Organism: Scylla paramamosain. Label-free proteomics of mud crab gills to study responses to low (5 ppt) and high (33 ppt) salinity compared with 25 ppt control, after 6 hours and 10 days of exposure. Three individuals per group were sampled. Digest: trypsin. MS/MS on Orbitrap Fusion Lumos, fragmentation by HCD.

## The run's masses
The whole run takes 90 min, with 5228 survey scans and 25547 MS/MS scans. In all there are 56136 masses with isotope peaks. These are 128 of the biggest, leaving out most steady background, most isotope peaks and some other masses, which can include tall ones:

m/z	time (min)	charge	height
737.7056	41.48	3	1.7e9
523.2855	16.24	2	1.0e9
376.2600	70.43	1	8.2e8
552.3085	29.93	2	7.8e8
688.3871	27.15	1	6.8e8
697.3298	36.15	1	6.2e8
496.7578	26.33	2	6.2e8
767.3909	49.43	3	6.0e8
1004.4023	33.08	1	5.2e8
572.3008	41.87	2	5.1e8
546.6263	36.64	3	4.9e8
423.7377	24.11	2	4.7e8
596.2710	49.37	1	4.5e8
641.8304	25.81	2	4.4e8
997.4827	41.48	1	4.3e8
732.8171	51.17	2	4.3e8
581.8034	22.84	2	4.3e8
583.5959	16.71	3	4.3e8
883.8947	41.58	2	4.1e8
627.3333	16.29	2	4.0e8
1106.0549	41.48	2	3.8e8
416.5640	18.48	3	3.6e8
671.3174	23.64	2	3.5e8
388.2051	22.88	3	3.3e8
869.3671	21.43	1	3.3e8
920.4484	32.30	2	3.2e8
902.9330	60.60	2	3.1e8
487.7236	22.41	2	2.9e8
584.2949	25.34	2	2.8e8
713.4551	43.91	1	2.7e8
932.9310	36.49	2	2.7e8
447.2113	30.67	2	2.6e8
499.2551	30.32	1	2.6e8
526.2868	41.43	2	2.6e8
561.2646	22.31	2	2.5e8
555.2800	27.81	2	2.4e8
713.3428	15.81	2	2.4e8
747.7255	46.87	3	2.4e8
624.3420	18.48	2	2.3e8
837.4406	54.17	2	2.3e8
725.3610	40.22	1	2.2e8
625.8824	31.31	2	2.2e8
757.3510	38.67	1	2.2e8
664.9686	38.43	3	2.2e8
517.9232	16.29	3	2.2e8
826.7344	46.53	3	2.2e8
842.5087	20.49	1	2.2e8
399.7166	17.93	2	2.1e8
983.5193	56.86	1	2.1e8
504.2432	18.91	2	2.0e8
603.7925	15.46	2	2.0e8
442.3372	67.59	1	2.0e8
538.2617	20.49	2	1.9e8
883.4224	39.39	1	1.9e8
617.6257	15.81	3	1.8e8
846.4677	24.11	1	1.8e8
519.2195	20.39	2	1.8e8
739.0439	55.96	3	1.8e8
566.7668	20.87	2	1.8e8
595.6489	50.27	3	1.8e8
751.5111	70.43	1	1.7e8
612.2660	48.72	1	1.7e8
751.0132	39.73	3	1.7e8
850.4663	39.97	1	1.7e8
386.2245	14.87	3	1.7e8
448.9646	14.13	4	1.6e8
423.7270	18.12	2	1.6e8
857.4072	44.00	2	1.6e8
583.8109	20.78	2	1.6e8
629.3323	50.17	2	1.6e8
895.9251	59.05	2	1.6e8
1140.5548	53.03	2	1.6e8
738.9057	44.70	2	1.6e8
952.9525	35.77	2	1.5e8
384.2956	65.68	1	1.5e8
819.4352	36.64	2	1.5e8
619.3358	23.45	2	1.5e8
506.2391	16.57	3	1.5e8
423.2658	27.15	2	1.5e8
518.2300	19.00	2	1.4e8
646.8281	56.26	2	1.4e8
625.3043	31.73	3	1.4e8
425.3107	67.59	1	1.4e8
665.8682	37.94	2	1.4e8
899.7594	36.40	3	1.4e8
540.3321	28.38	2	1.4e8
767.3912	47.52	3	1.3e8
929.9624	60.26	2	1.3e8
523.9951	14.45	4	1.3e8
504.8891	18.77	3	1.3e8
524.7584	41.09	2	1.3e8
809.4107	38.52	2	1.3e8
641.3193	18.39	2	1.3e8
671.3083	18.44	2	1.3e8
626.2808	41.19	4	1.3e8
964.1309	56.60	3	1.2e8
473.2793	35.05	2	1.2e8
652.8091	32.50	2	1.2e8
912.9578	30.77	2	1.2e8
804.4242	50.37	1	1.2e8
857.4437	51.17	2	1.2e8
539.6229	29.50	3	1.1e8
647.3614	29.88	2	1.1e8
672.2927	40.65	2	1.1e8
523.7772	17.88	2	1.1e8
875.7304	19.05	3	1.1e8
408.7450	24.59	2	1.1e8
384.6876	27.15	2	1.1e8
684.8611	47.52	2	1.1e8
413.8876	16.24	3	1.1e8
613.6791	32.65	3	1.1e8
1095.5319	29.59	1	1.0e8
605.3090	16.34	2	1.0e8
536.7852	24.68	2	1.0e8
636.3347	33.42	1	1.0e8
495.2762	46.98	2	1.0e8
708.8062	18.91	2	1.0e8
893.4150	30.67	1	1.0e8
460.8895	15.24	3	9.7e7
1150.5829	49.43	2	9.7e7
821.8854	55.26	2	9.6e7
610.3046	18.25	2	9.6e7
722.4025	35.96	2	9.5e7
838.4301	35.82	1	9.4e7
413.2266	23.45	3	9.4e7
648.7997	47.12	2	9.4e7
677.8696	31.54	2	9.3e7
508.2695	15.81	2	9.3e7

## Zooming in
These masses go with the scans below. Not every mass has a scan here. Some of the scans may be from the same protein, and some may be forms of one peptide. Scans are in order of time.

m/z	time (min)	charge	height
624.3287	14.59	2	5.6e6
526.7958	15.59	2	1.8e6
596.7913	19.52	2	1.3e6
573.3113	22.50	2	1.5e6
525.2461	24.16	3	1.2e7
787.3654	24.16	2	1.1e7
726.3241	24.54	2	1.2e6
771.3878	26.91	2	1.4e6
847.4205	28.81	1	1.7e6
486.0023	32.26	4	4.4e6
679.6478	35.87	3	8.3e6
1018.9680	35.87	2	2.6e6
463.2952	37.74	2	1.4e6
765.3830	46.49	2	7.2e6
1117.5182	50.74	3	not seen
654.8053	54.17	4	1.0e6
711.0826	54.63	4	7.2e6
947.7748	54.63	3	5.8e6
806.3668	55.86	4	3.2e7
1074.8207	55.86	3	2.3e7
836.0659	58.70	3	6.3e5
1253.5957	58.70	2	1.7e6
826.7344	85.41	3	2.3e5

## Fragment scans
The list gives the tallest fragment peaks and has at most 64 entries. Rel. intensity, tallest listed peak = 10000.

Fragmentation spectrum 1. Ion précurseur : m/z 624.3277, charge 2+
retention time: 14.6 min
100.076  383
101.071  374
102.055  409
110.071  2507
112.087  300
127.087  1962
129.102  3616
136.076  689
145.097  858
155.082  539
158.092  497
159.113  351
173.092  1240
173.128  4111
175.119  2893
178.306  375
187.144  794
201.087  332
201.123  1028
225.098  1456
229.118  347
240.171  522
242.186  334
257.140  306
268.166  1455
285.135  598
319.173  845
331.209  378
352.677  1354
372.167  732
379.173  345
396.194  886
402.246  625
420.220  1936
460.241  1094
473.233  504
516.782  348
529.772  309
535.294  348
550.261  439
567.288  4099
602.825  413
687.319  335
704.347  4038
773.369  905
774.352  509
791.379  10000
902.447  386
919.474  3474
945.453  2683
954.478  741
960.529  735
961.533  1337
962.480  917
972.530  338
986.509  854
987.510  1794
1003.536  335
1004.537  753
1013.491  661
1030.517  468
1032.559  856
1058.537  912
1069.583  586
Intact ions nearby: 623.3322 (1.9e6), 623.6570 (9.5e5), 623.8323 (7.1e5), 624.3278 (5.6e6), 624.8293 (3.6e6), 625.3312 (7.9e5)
Explained peaks: none made
Match: unknown

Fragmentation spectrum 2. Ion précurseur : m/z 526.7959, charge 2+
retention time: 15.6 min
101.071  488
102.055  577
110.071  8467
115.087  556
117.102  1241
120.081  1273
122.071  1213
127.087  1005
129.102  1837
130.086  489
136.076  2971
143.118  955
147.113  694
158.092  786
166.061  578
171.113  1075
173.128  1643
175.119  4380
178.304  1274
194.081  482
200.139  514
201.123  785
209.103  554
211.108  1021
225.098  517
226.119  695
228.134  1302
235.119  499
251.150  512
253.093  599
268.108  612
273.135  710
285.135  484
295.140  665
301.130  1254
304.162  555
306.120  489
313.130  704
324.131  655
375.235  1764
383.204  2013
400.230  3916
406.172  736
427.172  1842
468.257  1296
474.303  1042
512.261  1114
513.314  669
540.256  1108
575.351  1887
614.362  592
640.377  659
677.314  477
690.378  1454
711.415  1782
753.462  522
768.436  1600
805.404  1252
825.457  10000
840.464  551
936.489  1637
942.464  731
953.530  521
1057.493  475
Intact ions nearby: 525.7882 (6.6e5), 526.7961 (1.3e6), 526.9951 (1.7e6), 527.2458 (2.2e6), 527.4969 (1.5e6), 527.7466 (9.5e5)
Explained peaks: 175.119 is y1 +R, 400.230 is y3 +PQ, 513.314 is y4 +I, 614.362 is y5 +T, 711.415 is y6 +P, 768.436 is y7 +G, 825.457 is y8 +G, 228.134 is b2 +VQ, 158.092 is y1-17, 383.204 is y3-17, 936.489 is y9-17, 468.257 is y9-18^2, 211.108 is b2-17, 200.139 is a2, 101.071 is imm. Q
Match: VQGGPTIPQR - firm

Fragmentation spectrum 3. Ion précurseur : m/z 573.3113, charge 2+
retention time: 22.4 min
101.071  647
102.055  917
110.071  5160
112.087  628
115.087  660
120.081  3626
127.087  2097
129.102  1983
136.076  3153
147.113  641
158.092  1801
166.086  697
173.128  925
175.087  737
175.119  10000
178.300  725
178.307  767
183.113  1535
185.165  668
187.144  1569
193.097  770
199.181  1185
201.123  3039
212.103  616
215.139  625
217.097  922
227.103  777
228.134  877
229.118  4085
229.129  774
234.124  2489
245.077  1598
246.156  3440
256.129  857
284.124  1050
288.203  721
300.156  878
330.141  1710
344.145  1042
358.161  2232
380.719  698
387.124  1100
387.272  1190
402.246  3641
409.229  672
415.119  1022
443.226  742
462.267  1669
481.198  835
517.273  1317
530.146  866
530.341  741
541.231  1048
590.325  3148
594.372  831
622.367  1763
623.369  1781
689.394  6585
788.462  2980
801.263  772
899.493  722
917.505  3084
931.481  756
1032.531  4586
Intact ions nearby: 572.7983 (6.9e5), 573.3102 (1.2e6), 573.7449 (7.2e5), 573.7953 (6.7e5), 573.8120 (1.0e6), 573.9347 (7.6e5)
Explained peaks: 175.119 is y1 +R, 288.203 is y2 +L, 462.267 is y4 +SS, 590.325 is y5 +Q, 689.394 is y6 +V, 788.462 is y7 +V, 917.505 is y8 +E, 1032.531 is y9 +D, 229.118 is b2 +ID, 358.161 is b3 +E, 158.092 is y1-17, 899.493 is y8-18, 201.123 is a2, 228.134 is int(VQ), 245.077 is int(DE), 344.145 is int(DEV), 101.071 is imm. Q, 102.055 is imm. E, 112.087 is imm. R-17
Match: IDEVVQSSLR - firm

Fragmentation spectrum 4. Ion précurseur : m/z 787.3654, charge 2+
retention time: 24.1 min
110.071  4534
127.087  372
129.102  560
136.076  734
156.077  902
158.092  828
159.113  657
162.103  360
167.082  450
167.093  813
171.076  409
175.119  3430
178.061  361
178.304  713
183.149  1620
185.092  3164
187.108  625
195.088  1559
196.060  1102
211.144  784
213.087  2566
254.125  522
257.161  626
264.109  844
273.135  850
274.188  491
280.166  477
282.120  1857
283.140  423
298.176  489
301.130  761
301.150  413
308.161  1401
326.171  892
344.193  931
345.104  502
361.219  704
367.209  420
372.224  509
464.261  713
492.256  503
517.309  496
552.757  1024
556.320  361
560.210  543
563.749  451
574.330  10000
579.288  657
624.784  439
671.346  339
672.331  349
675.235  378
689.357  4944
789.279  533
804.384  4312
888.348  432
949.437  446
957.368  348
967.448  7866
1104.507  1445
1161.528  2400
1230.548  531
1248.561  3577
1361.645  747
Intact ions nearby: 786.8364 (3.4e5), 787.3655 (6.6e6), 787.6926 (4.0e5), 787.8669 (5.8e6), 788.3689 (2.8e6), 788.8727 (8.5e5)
Explained peaks: 175.119 is y1 +R, 274.188 is y2 +V, 361.219 is y3 +S, 517.309 is y5 +GV, 574.330 is y6 +G, 689.357 is y7 +D, 804.384 is y8 +D, 967.448 is y9 +Y, 1104.507 is y10 +H, 552.757 is y10^2, 1161.528 is y11 +G, 1248.561 is y12 +S, 624.784 is y12^2, 1361.645 is y13 +L, 213.087 is b2 +DP, 326.171 is b3 +L, 158.092 is y1-17, 257.161 is y2-17, 344.193 is y3-17, 556.320 is y6-18, 671.346 is y7-18, 672.331 is y7-17, 949.437 is y9-18, 1230.548 is y12-18, 308.161 is b3-18, 185.092 is a2, 298.176 is a3, 159.113 is int(VS-28), 167.093 is int(GH-28), 183.149 is int(PL-28), 187.108 is int(VS), 195.088 is int(GH), 211.144 is int(PL), 264.109 is int(SGH-18), 273.135 is int(HY-28), 282.120 is int(SGH), 301.130 is int(HY), 301.150 is int(GGVS), 345.104 is int(DDGG), 492.256 is int(PLSGH), 110.071 is imm. H, 136.076 is imm. Y
Match: DPLSGHYDDGGVSVR - firm

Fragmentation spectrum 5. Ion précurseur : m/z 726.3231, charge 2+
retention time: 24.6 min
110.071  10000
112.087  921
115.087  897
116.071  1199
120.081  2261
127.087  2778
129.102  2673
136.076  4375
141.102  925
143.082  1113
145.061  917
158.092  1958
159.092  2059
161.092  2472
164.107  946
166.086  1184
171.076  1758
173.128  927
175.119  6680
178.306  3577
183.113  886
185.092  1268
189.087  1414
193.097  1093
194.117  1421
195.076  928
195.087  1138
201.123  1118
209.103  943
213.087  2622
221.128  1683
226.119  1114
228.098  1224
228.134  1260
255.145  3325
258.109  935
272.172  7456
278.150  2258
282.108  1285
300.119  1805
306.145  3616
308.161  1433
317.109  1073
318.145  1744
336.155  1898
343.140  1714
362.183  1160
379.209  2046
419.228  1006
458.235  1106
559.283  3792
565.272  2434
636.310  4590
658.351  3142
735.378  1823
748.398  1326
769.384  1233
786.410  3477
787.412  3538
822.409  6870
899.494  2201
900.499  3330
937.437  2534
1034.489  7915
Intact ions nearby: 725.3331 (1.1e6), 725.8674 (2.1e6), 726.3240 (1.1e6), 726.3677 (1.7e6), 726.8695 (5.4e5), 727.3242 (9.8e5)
Explained peaks: 175.119 is y1 +R, 379.209 is y3 +FG, 565.272 is y5 +GE, 636.310 is y6 +A, 735.378 is y7 +V, 822.409 is y8 +S, 937.437 is y9 +D, 1034.489 is y10 +P, 189.087 is b2 +TS, 158.092 is y1-17, 362.183 is y3-17, 171.076 is b2-18, 228.098 is b3-18, 161.092 is a2, 228.134 is int(VAG), 258.109 is int(AGE), 282.108 is int(PDS-18), 300.119 is int(PDS), 317.109 is int(SGGD), 112.087 is imm. R-17, 120.081 is imm. F
Match: TSGGDPDSVAGEFGR - firm

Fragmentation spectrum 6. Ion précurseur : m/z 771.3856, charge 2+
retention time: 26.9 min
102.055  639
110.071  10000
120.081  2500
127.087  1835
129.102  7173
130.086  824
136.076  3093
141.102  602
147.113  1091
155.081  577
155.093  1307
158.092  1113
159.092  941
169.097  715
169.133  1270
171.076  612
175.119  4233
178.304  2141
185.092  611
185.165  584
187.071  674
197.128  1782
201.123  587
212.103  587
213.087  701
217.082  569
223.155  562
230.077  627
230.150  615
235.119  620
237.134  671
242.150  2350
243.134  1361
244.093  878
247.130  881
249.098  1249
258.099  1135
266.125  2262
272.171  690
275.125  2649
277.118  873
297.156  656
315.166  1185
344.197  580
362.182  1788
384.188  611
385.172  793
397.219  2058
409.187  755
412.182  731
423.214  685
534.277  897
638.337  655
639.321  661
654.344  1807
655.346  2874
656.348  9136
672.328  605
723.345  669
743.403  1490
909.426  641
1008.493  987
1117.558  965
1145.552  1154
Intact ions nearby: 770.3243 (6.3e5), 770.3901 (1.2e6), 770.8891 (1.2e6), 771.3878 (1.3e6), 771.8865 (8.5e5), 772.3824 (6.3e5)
Explained peaks: 397.219 is y3 +HQL, 534.277 is y4 +H, 315.166 is b3 +KGE, 723.345 is b6 +NFF, 909.426 is b7 +W, 1008.493 is b8 +V, 1145.552 is b9 +H, 242.150 is y2-18, 243.134 is y2-17, 169.097 is b2-17, 297.156 is b3-18, 412.182 is b4-17, 1117.558 is a9, 409.187 is int(NFF), 423.214 is int(WVH), 102.055 is imm. E, 110.071 is imm. H, 120.081 is imm. F, 159.092 is imm. W
Match: KGENFFWVHHQL - good

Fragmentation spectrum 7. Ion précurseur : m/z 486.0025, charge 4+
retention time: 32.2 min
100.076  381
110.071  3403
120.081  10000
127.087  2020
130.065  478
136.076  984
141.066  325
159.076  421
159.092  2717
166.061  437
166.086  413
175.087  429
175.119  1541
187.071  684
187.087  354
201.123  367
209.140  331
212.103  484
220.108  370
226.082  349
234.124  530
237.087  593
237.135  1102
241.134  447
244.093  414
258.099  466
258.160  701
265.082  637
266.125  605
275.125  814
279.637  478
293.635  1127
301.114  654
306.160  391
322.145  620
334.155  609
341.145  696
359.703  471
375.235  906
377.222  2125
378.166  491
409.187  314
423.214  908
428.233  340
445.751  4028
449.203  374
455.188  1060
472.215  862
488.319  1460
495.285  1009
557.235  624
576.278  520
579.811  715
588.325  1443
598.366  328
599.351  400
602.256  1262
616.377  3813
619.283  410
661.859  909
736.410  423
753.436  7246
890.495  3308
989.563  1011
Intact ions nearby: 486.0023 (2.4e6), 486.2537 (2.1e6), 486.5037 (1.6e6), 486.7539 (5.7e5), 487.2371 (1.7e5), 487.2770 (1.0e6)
Explained peaks: 175.119 is y1 +R, 375.235 is y3 +TV, 488.319 is y4 +L, 616.377 is y5 +Q, 753.436 is y6 +H, 377.222 is y6^2, 890.495 is y7 +H, 445.751 is y7^2, 989.563 is y8 +V, 495.285 is y8^2, 588.325 is y9^2 +W, 661.859 is y10^2 +F, 472.215 is b4, 619.283 is b5 +F, 598.366 is y5-18, 599.351 is y5-17, 736.410 is y6-17, 579.811 is y9-17^2, 212.103 is b2-17, 341.145 is b3-17, 455.188 is b4-17, 602.256 is b5-17, 159.076 is int(GE-28), 187.071 is int(GE), 201.123 is int(TV), 209.140 is int(VH-28), 226.082 is int(EN-18), 237.135 is int(VH), 244.093 is int(EN), 266.125 is int(HQ), 275.125 is int(HH), 301.114 is int(GEN), 306.160 is int(FW-28), 334.155 is int(FW), 409.187 is int(NFF), 423.214 is int(WVH), 110.071 is imm. H, 120.081 is imm. F, 159.092 is imm. W
Match: [Carbamyl]-KGENFFWVHHQLTVR - fair; alternatively K[Carbamyl]GENFFWVHHQLTVR - speculative
Positional isomers that this scan does not fully resolve.

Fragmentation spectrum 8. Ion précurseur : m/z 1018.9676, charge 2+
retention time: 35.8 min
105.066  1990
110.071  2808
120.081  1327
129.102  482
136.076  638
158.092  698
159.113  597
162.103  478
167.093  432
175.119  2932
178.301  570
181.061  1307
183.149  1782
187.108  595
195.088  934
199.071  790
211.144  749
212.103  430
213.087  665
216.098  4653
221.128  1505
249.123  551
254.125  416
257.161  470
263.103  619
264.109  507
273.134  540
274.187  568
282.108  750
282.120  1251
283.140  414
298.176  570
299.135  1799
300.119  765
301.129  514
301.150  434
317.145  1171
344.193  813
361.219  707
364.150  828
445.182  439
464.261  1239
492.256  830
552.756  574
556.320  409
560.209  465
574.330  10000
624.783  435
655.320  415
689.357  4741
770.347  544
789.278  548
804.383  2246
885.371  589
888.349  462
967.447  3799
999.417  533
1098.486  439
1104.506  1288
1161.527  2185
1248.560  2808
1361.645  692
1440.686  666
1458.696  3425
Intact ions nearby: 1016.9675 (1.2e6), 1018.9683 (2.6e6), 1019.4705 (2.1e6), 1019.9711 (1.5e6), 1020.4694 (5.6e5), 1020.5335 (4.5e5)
Against scan 4, the neutral mass is about 463.20 Da heavier. Shared peaks include scan 4's y8, y9, y10, y10^2, y11, y12, y12^2 and y13.
Explained peaks: 175.119 is y1 +R, 274.187 is y2 +V, 361.219 is y3 +S, 574.330 is y6 +GGV, 689.357 is y7 +D, 804.383 is y8 +D, 967.447 is y9 +Y, 1104.506 is y10 +H, 552.756 is y10^2, 1161.527 is y11 +G, 1248.560 is y12 +S, 624.783 is y12^2, 1361.645 is y13 +L, 1458.696 is y14 +P, 216.098 is b2 +SQ, 317.145 is b3 +T, 158.092 is y1-17, 257.161 is y2-17, 344.193 is y3-17, 556.320 is y6-18, 1440.686 is y14-18, 199.071 is b2-17, 299.135 is b3-18, 300.119 is b3-17, 159.113 is int(VS-28), 167.093 is int(GH-28), 183.149 is int(PL-28), 187.108 is int(VS), 195.088 is int(GH), 211.144 is int(PL), 213.087 is int(DP), 221.128 is int(TF-28), 249.123 is int(TF), 263.103 is int(FD), 264.109 is int(SGH-18), 273.134 is int(HY-28), 282.120 is int(SGH), 298.176 is int(PLS), 301.129 is int(HY), 301.150 is int(GGVS), 364.150 is int(TFD), 445.182 is int(SGHY), 492.256 is int(PLSGH), 655.320 is int(PLSGHY), 110.071 is imm. H, 120.081 is imm. F, 136.076 is imm. Y
Match: SQTFDPLSGHYDDGGVSVR - firm

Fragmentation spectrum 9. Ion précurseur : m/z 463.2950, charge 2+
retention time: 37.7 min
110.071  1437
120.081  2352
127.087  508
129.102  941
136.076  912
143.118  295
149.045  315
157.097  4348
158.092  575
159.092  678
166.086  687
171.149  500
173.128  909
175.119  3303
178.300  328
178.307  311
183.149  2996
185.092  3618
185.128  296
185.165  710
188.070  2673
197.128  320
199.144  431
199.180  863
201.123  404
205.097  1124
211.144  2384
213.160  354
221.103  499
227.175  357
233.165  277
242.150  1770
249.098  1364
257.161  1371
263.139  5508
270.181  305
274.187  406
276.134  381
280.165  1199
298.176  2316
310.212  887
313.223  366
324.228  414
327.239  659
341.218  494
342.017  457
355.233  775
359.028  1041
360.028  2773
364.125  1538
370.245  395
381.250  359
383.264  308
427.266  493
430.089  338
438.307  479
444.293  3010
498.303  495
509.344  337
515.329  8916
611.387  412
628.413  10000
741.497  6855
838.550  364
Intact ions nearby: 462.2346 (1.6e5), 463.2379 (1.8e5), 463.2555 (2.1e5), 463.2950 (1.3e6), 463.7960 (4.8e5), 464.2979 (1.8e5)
Explained peaks: 175.119 is y1 +R, 274.187 is y2 +V, 444.293 is y4 +GL, 515.329 is y5 +A, 628.413 is y6 +L, 741.497 is y7 +L, 838.550 is y8 +P, 185.092 is b2 +SP, 298.176 is b3 +L, 158.092 is y1-17, 257.161 is y2-17, 370.245 is y3-17, 427.266 is y4-17, 498.303 is y5-17, 611.387 is y6-17, 280.165 is b3-18, 157.097 is a2, 270.181 is a3, 183.149 is int(PL-28), 185.128 is int(LA), 185.165 is int(LV-28), 199.180 is int(LL-28), 211.144 is int(PL), 213.160 is int(LV), 227.175 is int(LL), 242.150 is int(LAG), 324.228 is int(PLL), 341.218 is int(AGLV), 355.233 is int(LLAG)
Match: SPLLAGLVR - firm

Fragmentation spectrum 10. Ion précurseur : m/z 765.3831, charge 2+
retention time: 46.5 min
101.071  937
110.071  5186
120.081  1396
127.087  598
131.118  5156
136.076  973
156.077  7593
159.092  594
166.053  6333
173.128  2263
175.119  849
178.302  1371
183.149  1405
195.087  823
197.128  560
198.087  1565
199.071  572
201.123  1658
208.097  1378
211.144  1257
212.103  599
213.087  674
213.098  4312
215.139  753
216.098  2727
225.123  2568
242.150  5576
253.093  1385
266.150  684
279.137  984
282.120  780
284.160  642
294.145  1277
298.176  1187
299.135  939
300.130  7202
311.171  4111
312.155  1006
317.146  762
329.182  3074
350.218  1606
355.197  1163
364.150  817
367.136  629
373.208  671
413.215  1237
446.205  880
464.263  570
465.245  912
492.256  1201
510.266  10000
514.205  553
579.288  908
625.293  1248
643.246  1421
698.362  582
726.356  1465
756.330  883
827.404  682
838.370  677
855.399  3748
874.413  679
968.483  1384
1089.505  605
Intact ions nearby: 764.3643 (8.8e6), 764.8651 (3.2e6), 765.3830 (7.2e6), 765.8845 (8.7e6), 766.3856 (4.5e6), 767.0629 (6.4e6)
Explained peaks: 156.077 is y1 +H, 213.098 is y2 +G, 300.130 is y3 +S, 413.215 is y4 +L, 510.266 is y5 +P, 625.293 is y6 +D, 242.150 is b2 +LQ, 329.182 is b3 +S, 195.087 is y2-18, 282.120 is y3-18, 492.256 is y5-18, 855.399 is y8-18, 225.123 is b2-17, 311.171 is b3-18, 312.155 is b3-17, 173.128 is int(SL-28), 183.149 is int(PL-28), 198.087 is int(QS-18), 201.123 is int(SL), 211.144 is int(PL), 213.087 is int(DP), 216.098 is int(QS), 298.176 is int(PLS), 299.135 is int(SQT-18), 317.146 is int(SQT), 355.197 is int(PLSG), 364.150 is int(TFD), 101.071 is imm. Q, 110.071 is imm. H, 120.081 is imm. F
Match: LQSLSQTFDPLSGH - firm

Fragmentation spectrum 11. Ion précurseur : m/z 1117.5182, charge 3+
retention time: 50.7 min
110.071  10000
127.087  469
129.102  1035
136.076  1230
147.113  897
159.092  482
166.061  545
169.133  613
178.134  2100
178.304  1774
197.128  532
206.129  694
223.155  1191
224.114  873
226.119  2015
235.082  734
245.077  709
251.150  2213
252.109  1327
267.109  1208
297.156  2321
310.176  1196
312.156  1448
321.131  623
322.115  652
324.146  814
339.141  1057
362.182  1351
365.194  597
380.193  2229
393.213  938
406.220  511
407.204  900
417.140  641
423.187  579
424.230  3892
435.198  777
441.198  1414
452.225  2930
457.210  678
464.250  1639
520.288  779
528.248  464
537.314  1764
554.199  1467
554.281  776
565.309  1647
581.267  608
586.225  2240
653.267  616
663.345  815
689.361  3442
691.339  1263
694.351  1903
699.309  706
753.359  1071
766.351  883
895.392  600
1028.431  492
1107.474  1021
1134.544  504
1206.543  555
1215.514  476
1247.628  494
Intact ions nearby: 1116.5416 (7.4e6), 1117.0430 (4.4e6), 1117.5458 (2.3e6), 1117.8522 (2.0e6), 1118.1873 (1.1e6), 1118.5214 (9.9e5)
Explained peaks: 147.113 is y1 +K, 310.176 is y2 +Y, 457.210 is y3 +M[Oxidation], 528.248 is y4 +A, 753.359 is y6 +PQ, 452.225 is b4, 565.309 is b5 +L, 694.351 is b6 +E, 1134.544 is b10, 1247.628 is b11 +L, 129.102 is y1-18, 393.213 is y3-64, 464.250 is y4-64, 689.361 is y6-64, 297.156 is b3-18, 435.198 is b4-17, 424.230 is a4, 537.314 is a5, 312.156 is int(PVD), 321.131 is int(SNH-18), 339.141 is int(SNH), 362.182 is int(HLE-18), 365.194 is int(NHL), 380.193 is int(HLE), 417.140 is int(WDD), 441.198 is int(EPVD), 554.199 is int(HWDD), 554.281 is int(PVDEL), 691.339 is int(PVDELH), 110.071 is imm. H, 136.076 is imm. Y, 159.092 is imm. W
Match: LSNHLEPVDELHWDDVIHEGFDPQAM[Oxidation]YK - good

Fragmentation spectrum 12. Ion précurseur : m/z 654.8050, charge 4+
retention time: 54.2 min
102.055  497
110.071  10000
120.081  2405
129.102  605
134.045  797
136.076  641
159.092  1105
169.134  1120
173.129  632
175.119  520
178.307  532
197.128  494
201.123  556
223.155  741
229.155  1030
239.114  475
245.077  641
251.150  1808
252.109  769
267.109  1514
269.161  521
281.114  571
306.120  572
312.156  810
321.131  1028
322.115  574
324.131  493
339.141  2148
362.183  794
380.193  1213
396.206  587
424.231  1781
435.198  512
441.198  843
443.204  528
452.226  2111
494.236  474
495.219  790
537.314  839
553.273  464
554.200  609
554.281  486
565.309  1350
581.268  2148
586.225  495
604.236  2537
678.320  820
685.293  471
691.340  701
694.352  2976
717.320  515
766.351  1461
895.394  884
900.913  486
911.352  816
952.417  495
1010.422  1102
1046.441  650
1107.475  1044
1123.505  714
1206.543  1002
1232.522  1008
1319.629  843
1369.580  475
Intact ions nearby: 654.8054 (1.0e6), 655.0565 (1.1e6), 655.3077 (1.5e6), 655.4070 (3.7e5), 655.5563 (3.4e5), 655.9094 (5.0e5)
Compared with scan 11, the neutral mass is about 734.34 Da lighter. Recurring here: scan 11's b4, b5 and b6.
Explained peaks: 134.045 is y1 +D, 281.114 is y2 +F, 604.236 is y5 +HEG, 717.320 is y6 +I, 1046.441 is y9 +DDV, 1232.522 is y10 +W, 1369.580 is y11 +H, 685.293 is y11^2, 201.123 is b2 +LS, 452.226 is b4 +NH, 565.309 is b5 +L, 694.352 is b6 +E, 396.206 is b7^2 +P, 900.913 is b15^2, 586.225 is y5-18, 435.198 is b4-17, 173.129 is a2, 424.231 is a4, 537.314 is a5, 169.134 is int(PV-28), 197.128 is int(PV), 223.155 is int(HL-28), 239.114 is int(HE-28), 245.077 is int(DE), 251.150 is int(HL), 252.109 is int(NH), 267.109 is int(HE), 306.120 is int(HEG-18), 312.156 is int(PVD), 321.131 is int(SNH-18), 324.131 is int(HEG), 339.141 is int(SNH), 362.183 is int(HLE-18), 380.193 is int(HLE), 441.198 is int(EPVD), 494.236 is int(NHLE), 495.219 is int(DELH), 554.200 is int(HWDD), 554.281 is int(PVDEL), 691.340 is int(PVDELH), 102.055 is imm. E, 110.071 is imm. H, 120.081 is imm. F, 159.092 is imm. W
Match: LSNHLEPVDELHWDDVIHEGFD - firm

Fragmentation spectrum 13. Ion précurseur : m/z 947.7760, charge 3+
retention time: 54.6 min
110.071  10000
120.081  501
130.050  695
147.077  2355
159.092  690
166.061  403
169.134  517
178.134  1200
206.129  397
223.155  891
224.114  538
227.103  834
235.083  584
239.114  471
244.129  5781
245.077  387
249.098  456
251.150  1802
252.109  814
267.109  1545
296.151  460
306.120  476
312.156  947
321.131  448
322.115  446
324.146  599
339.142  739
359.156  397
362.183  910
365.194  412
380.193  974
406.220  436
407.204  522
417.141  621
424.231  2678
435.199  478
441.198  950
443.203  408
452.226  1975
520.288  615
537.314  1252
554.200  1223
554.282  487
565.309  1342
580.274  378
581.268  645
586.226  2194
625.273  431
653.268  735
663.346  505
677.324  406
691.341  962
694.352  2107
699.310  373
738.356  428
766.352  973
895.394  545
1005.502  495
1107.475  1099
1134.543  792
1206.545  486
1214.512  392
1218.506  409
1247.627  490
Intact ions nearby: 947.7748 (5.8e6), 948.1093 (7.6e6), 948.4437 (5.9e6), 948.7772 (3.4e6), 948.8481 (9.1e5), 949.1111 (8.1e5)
Against scan 12, the neutral mass is about 225.12 Da heavier. Shared peaks include that scan's b4, b5 and b6. Shifted by that mass: scan 12's y1 to 359.156 (y3 here).
Explained peaks: 147.077 is y1 +Q, 244.129 is y2 +P, 359.156 is y3 +D, 452.226 is b4, 565.309 is b5 +L, 694.352 is b6 +E, 1005.502 is b9 +PVD, 1134.543 is b10 +E, 1247.627 is b11 +L, 130.050 is y1-17, 227.103 is y2-17, 435.199 is b4-17, 677.324 is b6-17, 424.231 is a4, 537.314 is a5, 223.155 is int(HL-28), 224.114 is int(NH-28), 239.114 is int(HE-28), 245.077 is int(DE), 249.098 is int(HE-18), 251.150 is int(HL), 252.109 is int(NH), 267.109 is int(HE), 296.151 is int(HW-28), 312.156 is int(PVD), 321.131 is int(SNH-18), 324.146 is int(HW), 339.142 is int(SNH), 362.183 is int(HLE-18), 365.194 is int(NHL), 380.193 is int(HLE), 417.141 is int(WDD), 441.198 is int(EPVD), 554.200 is int(HWDD), 554.282 is int(PVDEL), 691.341 is int(PVDELH), 110.071 is imm. H, 120.081 is imm. F, 159.092 is imm. W
Match: LSNHLEPVDELHWDDVIHEGFDPQ - good

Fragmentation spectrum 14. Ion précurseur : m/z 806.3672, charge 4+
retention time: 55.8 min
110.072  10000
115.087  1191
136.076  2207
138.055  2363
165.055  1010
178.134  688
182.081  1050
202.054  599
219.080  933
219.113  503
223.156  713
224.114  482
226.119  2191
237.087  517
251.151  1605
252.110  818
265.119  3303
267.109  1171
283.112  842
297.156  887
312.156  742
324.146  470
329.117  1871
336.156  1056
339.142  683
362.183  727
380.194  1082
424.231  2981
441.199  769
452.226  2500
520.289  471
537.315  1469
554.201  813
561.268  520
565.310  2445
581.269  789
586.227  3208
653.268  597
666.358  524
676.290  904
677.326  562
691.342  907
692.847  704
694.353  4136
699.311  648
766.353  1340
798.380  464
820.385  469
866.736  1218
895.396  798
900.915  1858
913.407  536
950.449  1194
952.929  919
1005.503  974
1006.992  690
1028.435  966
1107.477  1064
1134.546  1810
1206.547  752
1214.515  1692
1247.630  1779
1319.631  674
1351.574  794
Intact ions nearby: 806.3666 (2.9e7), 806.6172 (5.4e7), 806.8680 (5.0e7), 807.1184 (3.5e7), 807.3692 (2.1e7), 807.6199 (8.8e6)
Relative to scan 11, this peptide measures about 128.09 Da lighter. Recurring here: that scan's b4, b5, b6, b10 and b11. Shifted by that mass: that scan's y2 to 182.081 (y1 here), y3 to 329.117 (y2 here).
Explained peaks: 182.081 is y1 +Y, 329.117 is y2 +M[Oxidation], 452.226 is b4, 565.310 is b5 +L, 694.353 is b6 +E, 1005.503 is b9 +PVD, 1134.546 is b10 +E, 1247.630 is b11 +L, 692.847 is b12^2 +H, 900.915 is b15^2 +WDD, 950.449 is b16^2 +V, 1006.992 is b17^2 +I, 866.736 is b22^3, 265.119 is y2-64, 336.156 is y3-64, 561.268 is y5-64, 676.290 is y6-64, 297.156 is b3-18, 677.326 is b6-17, 424.231 is a4, 537.315 is a5, 666.358 is a6, 219.080 is int(AM[Oxidation]), 223.156 is int(HL-28), 224.114 is int(NH-28), 226.119 is int(PQ), 251.151 is int(HL), 252.110 is int(NH), 267.109 is int(HE), 312.156 is int(PVD), 324.146 is int(HW), 339.142 is int(SNH), 362.183 is int(HLE-18), 380.194 is int(HLE), 441.199 is int(EPVD), 554.201 is int(HWDD), 691.342 is int(PVDELH), 110.072 is imm. H, 136.076 is imm. Y
Match: LSNHLEPVDELHWDDVIHEGFDPQAM[Oxidation]Y - firm

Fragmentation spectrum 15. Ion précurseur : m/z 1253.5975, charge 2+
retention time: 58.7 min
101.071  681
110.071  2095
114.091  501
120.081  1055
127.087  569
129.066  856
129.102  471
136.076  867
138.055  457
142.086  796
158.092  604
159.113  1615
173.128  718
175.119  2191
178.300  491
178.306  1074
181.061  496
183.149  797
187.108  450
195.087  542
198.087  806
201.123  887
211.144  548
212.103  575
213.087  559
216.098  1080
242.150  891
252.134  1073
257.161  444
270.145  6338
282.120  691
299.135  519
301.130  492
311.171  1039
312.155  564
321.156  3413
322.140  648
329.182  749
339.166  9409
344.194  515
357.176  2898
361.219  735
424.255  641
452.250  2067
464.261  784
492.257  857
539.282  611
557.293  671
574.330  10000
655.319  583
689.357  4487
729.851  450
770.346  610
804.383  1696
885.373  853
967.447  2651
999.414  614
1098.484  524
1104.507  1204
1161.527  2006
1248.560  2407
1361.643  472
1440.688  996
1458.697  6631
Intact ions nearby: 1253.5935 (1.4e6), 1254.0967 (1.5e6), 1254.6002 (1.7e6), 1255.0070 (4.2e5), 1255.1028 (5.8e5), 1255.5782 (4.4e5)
Compared with scan 8, the neutral mass is about 469.26 Da heavier. Shared peaks include scan 8's y7, y8, y9, y10, y11, y12, y13 and y14.
Explained peaks: 175.119 is y1 +R, 361.219 is y3 +SV, 574.330 is y6 +GGV, 689.357 is y7 +D, 804.383 is y8 +D, 967.447 is y9 +Y, 1104.507 is y10 +H, 1161.527 is y11 +G, 1248.560 is y12 +S, 1361.643 is y13 +L, 1458.697 is y14 +P, 729.851 is y14^2, 142.086 is b1 +[Formyl]-L, 270.145 is b2 +Q, 357.176 is b3 +S, 557.293 is b5 +LS, 158.092 is y1-17, 257.161 is y2-17, 344.194 is y3-17, 1440.688 is y14-18, 252.134 is b2-18, 339.166 is b3-18, 452.250 is b4-18, 539.282 is b5-18, 114.091 is a1, 242.150 is a2, 329.182 is a3, 159.113 is int(VS-28), 173.128 is int(SL-28), 183.149 is int(PL-28), 187.108 is int(VS), 195.087 is int(GH), 198.087 is int(QS-18), 201.123 is int(SL), 211.144 is int(PL), 213.087 is int(DP), 216.098 is int(QS), 282.120 is int(SGH), 301.130 is int(HY), 492.257 is int(PLSGH), 655.319 is int(PLSGHY), 101.071 is imm. Q, 110.071 is imm. H, 120.081 is imm. F, 136.076 is imm. Y
Match: [Formyl]-LQSLSQTFDPLSGHYDDGGVSVR - good

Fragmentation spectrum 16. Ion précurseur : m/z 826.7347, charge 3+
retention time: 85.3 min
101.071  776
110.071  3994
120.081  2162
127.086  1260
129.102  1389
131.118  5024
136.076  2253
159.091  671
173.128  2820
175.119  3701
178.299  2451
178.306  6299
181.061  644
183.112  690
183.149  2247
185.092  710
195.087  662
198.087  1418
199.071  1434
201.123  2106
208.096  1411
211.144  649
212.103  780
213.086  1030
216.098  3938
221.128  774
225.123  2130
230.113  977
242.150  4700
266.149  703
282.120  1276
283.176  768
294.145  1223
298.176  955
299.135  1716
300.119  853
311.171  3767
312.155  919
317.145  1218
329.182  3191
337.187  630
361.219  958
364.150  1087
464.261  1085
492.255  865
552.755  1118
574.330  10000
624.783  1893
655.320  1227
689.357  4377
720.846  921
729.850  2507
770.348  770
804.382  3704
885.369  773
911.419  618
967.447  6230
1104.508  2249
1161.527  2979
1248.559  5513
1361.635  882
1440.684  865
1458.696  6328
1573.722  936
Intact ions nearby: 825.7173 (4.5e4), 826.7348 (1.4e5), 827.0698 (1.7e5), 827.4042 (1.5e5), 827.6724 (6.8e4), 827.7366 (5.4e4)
Relative to scan 15, this peptide measures about 28.00 Da lighter. Recurring here: scan 15's y8, y9, y10, y11, y12, y13, y14 and y14^2. Moved by the same mass: that scan's b2 to 242.150, b3 to 329.182.
Explained peaks: 175.119 is y1 +R, 361.219 is y3 +SV, 574.330 is y6 +GGV, 689.357 is y7 +D, 804.382 is y8 +D, 967.447 is y9 +Y, 1104.508 is y10 +H, 552.755 is y10^2, 1161.527 is y11 +G, 1248.559 is y12 +S, 624.783 is y12^2, 1361.635 is y13 +L, 1458.696 is y14 +P, 729.850 is y14^2, 1573.722 is y15 +D, 911.419 is y17^2 +TF, 242.150 is b2 +LQ, 329.182 is b3 +S, 1440.684 is y14-18, 720.846 is y14-18^2, 225.123 is b2-17, 311.171 is b3-18, 312.155 is b3-17, 173.128 is int(SL-28), 183.112 is int(SL-18), 183.149 is int(PL-28), 185.092 is int(DP-28), 195.087 is int(GH), 198.087 is int(QS-18), 201.123 is int(SL), 211.144 is int(PL), 212.103 is int(QT-18), 213.086 is int(DP), 216.098 is int(QS), 230.113 is int(QT), 282.120 is int(SGH), 298.176 is int(PLS), 299.135 is int(SQT-18), 317.145 is int(SQT), 364.150 is int(TFD), 492.255 is int(PLSGH), 655.320 is int(PLSGHY), 101.071 is imm. Q, 110.071 is imm. H, 120.081 is imm. F, 136.076 is imm. Y
Match: LQSLSQTFDPLSGHYDDGGVSVR - firm

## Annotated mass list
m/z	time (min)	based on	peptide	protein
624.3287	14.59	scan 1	unknown	-
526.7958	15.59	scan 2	VQGGPTIPQR	Eukaryotic translation initiation factor 3 subunit L (A0AAW0UD78)
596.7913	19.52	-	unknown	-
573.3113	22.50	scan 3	IDEVVQSSLR	Eukaryotic translation initiation factor 3 subunit L (A0AAW0UD78)
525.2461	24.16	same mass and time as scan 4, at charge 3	DPLSGHYDDGGVSVR	Tyrosinase copper-binding domain-containing protein (A0AAW0T520)
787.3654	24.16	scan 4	DPLSGHYDDGGVSVR	Tyrosinase copper-binding domain-containing protein (A0AAW0T520)
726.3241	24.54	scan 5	TSGGDPDSVAGEFGR	Eukaryotic translation initiation factor 3 subunit L (A0AAW0UD78)
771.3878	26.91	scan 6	KGENFFWVHHQL	Tyrosinase copper-binding domain-containing protein (A0AAW0T520)
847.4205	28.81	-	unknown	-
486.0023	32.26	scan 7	[Carbamyl]-KGENFFWVHHQLTVR (site uncertain)	Tyrosinase copper-binding domain-containing protein (A0AAW0T520)
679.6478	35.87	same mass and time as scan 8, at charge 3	SQTFDPLSGHYDDGGVSVR	Tyrosinase copper-binding domain-containing protein (A0AAW0T520)
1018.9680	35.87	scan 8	SQTFDPLSGHYDDGGVSVR	Tyrosinase copper-binding domain-containing protein (A0AAW0T520)
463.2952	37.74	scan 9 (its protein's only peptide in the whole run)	SPLLAGLVR	FAS1 domain-containing protein (A0AAW0V1C4) (rests on one peptide)
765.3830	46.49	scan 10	LQSLSQTFDPLSGH	Tyrosinase copper-binding domain-containing protein (A0AAW0T520)
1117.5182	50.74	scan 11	LSNHLEPVDELHWDDVIHEGFDPQAM[Oxidation]YK	Tyrosinase copper-binding domain-containing protein (A0AAW0T520)
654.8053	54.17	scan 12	LSNHLEPVDELHWDDVIHEGFD	Tyrosinase copper-binding domain-containing protein (A0AAW0T520)
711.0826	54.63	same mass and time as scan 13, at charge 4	LSNHLEPVDELHWDDVIHEGFDPQ	Tyrosinase copper-binding domain-containing protein (A0AAW0T520)
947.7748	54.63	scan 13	LSNHLEPVDELHWDDVIHEGFDPQ	Tyrosinase copper-binding domain-containing protein (A0AAW0T520)
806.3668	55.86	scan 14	LSNHLEPVDELHWDDVIHEGFDPQAM[Oxidation]Y	Tyrosinase copper-binding domain-containing protein (A0AAW0T520)
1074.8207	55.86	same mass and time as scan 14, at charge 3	LSNHLEPVDELHWDDVIHEGFDPQAM[Oxidation]Y	Tyrosinase copper-binding domain-containing protein (A0AAW0T520)
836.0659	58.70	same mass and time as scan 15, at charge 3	[Formyl]-LQSLSQTFDPLSGHYDDGGVSVR	Tyrosinase copper-binding domain-containing protein (A0AAW0T520)
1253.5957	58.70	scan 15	[Formyl]-LQSLSQTFDPLSGHYDDGGVSVR	Tyrosinase copper-binding domain-containing protein (A0AAW0T520)
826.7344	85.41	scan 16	LQSLSQTFDPLSGHYDDGGVSVR	Tyrosinase copper-binding domain-containing protein (A0AAW0T520)

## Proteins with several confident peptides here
- Scans 2, 3 and 5: 3 peptides of Eukaryotic translation initiation factor 3 subunit L (O3P69_004853, A0AAW0UD78). These scans cover residues 121-130, 225-239 and 359-368 of its 540 residues.
- Scans 4, 6, 7, 8, 10, 11, 12, 13, 14, 15 and 16: 10 peptides of Tyrosinase copper-binding domain-containing protein (O3P69_015327, A0AAW0T520). These scans cover residues 48-70, 233-247 and 253-280 of its 668 residues.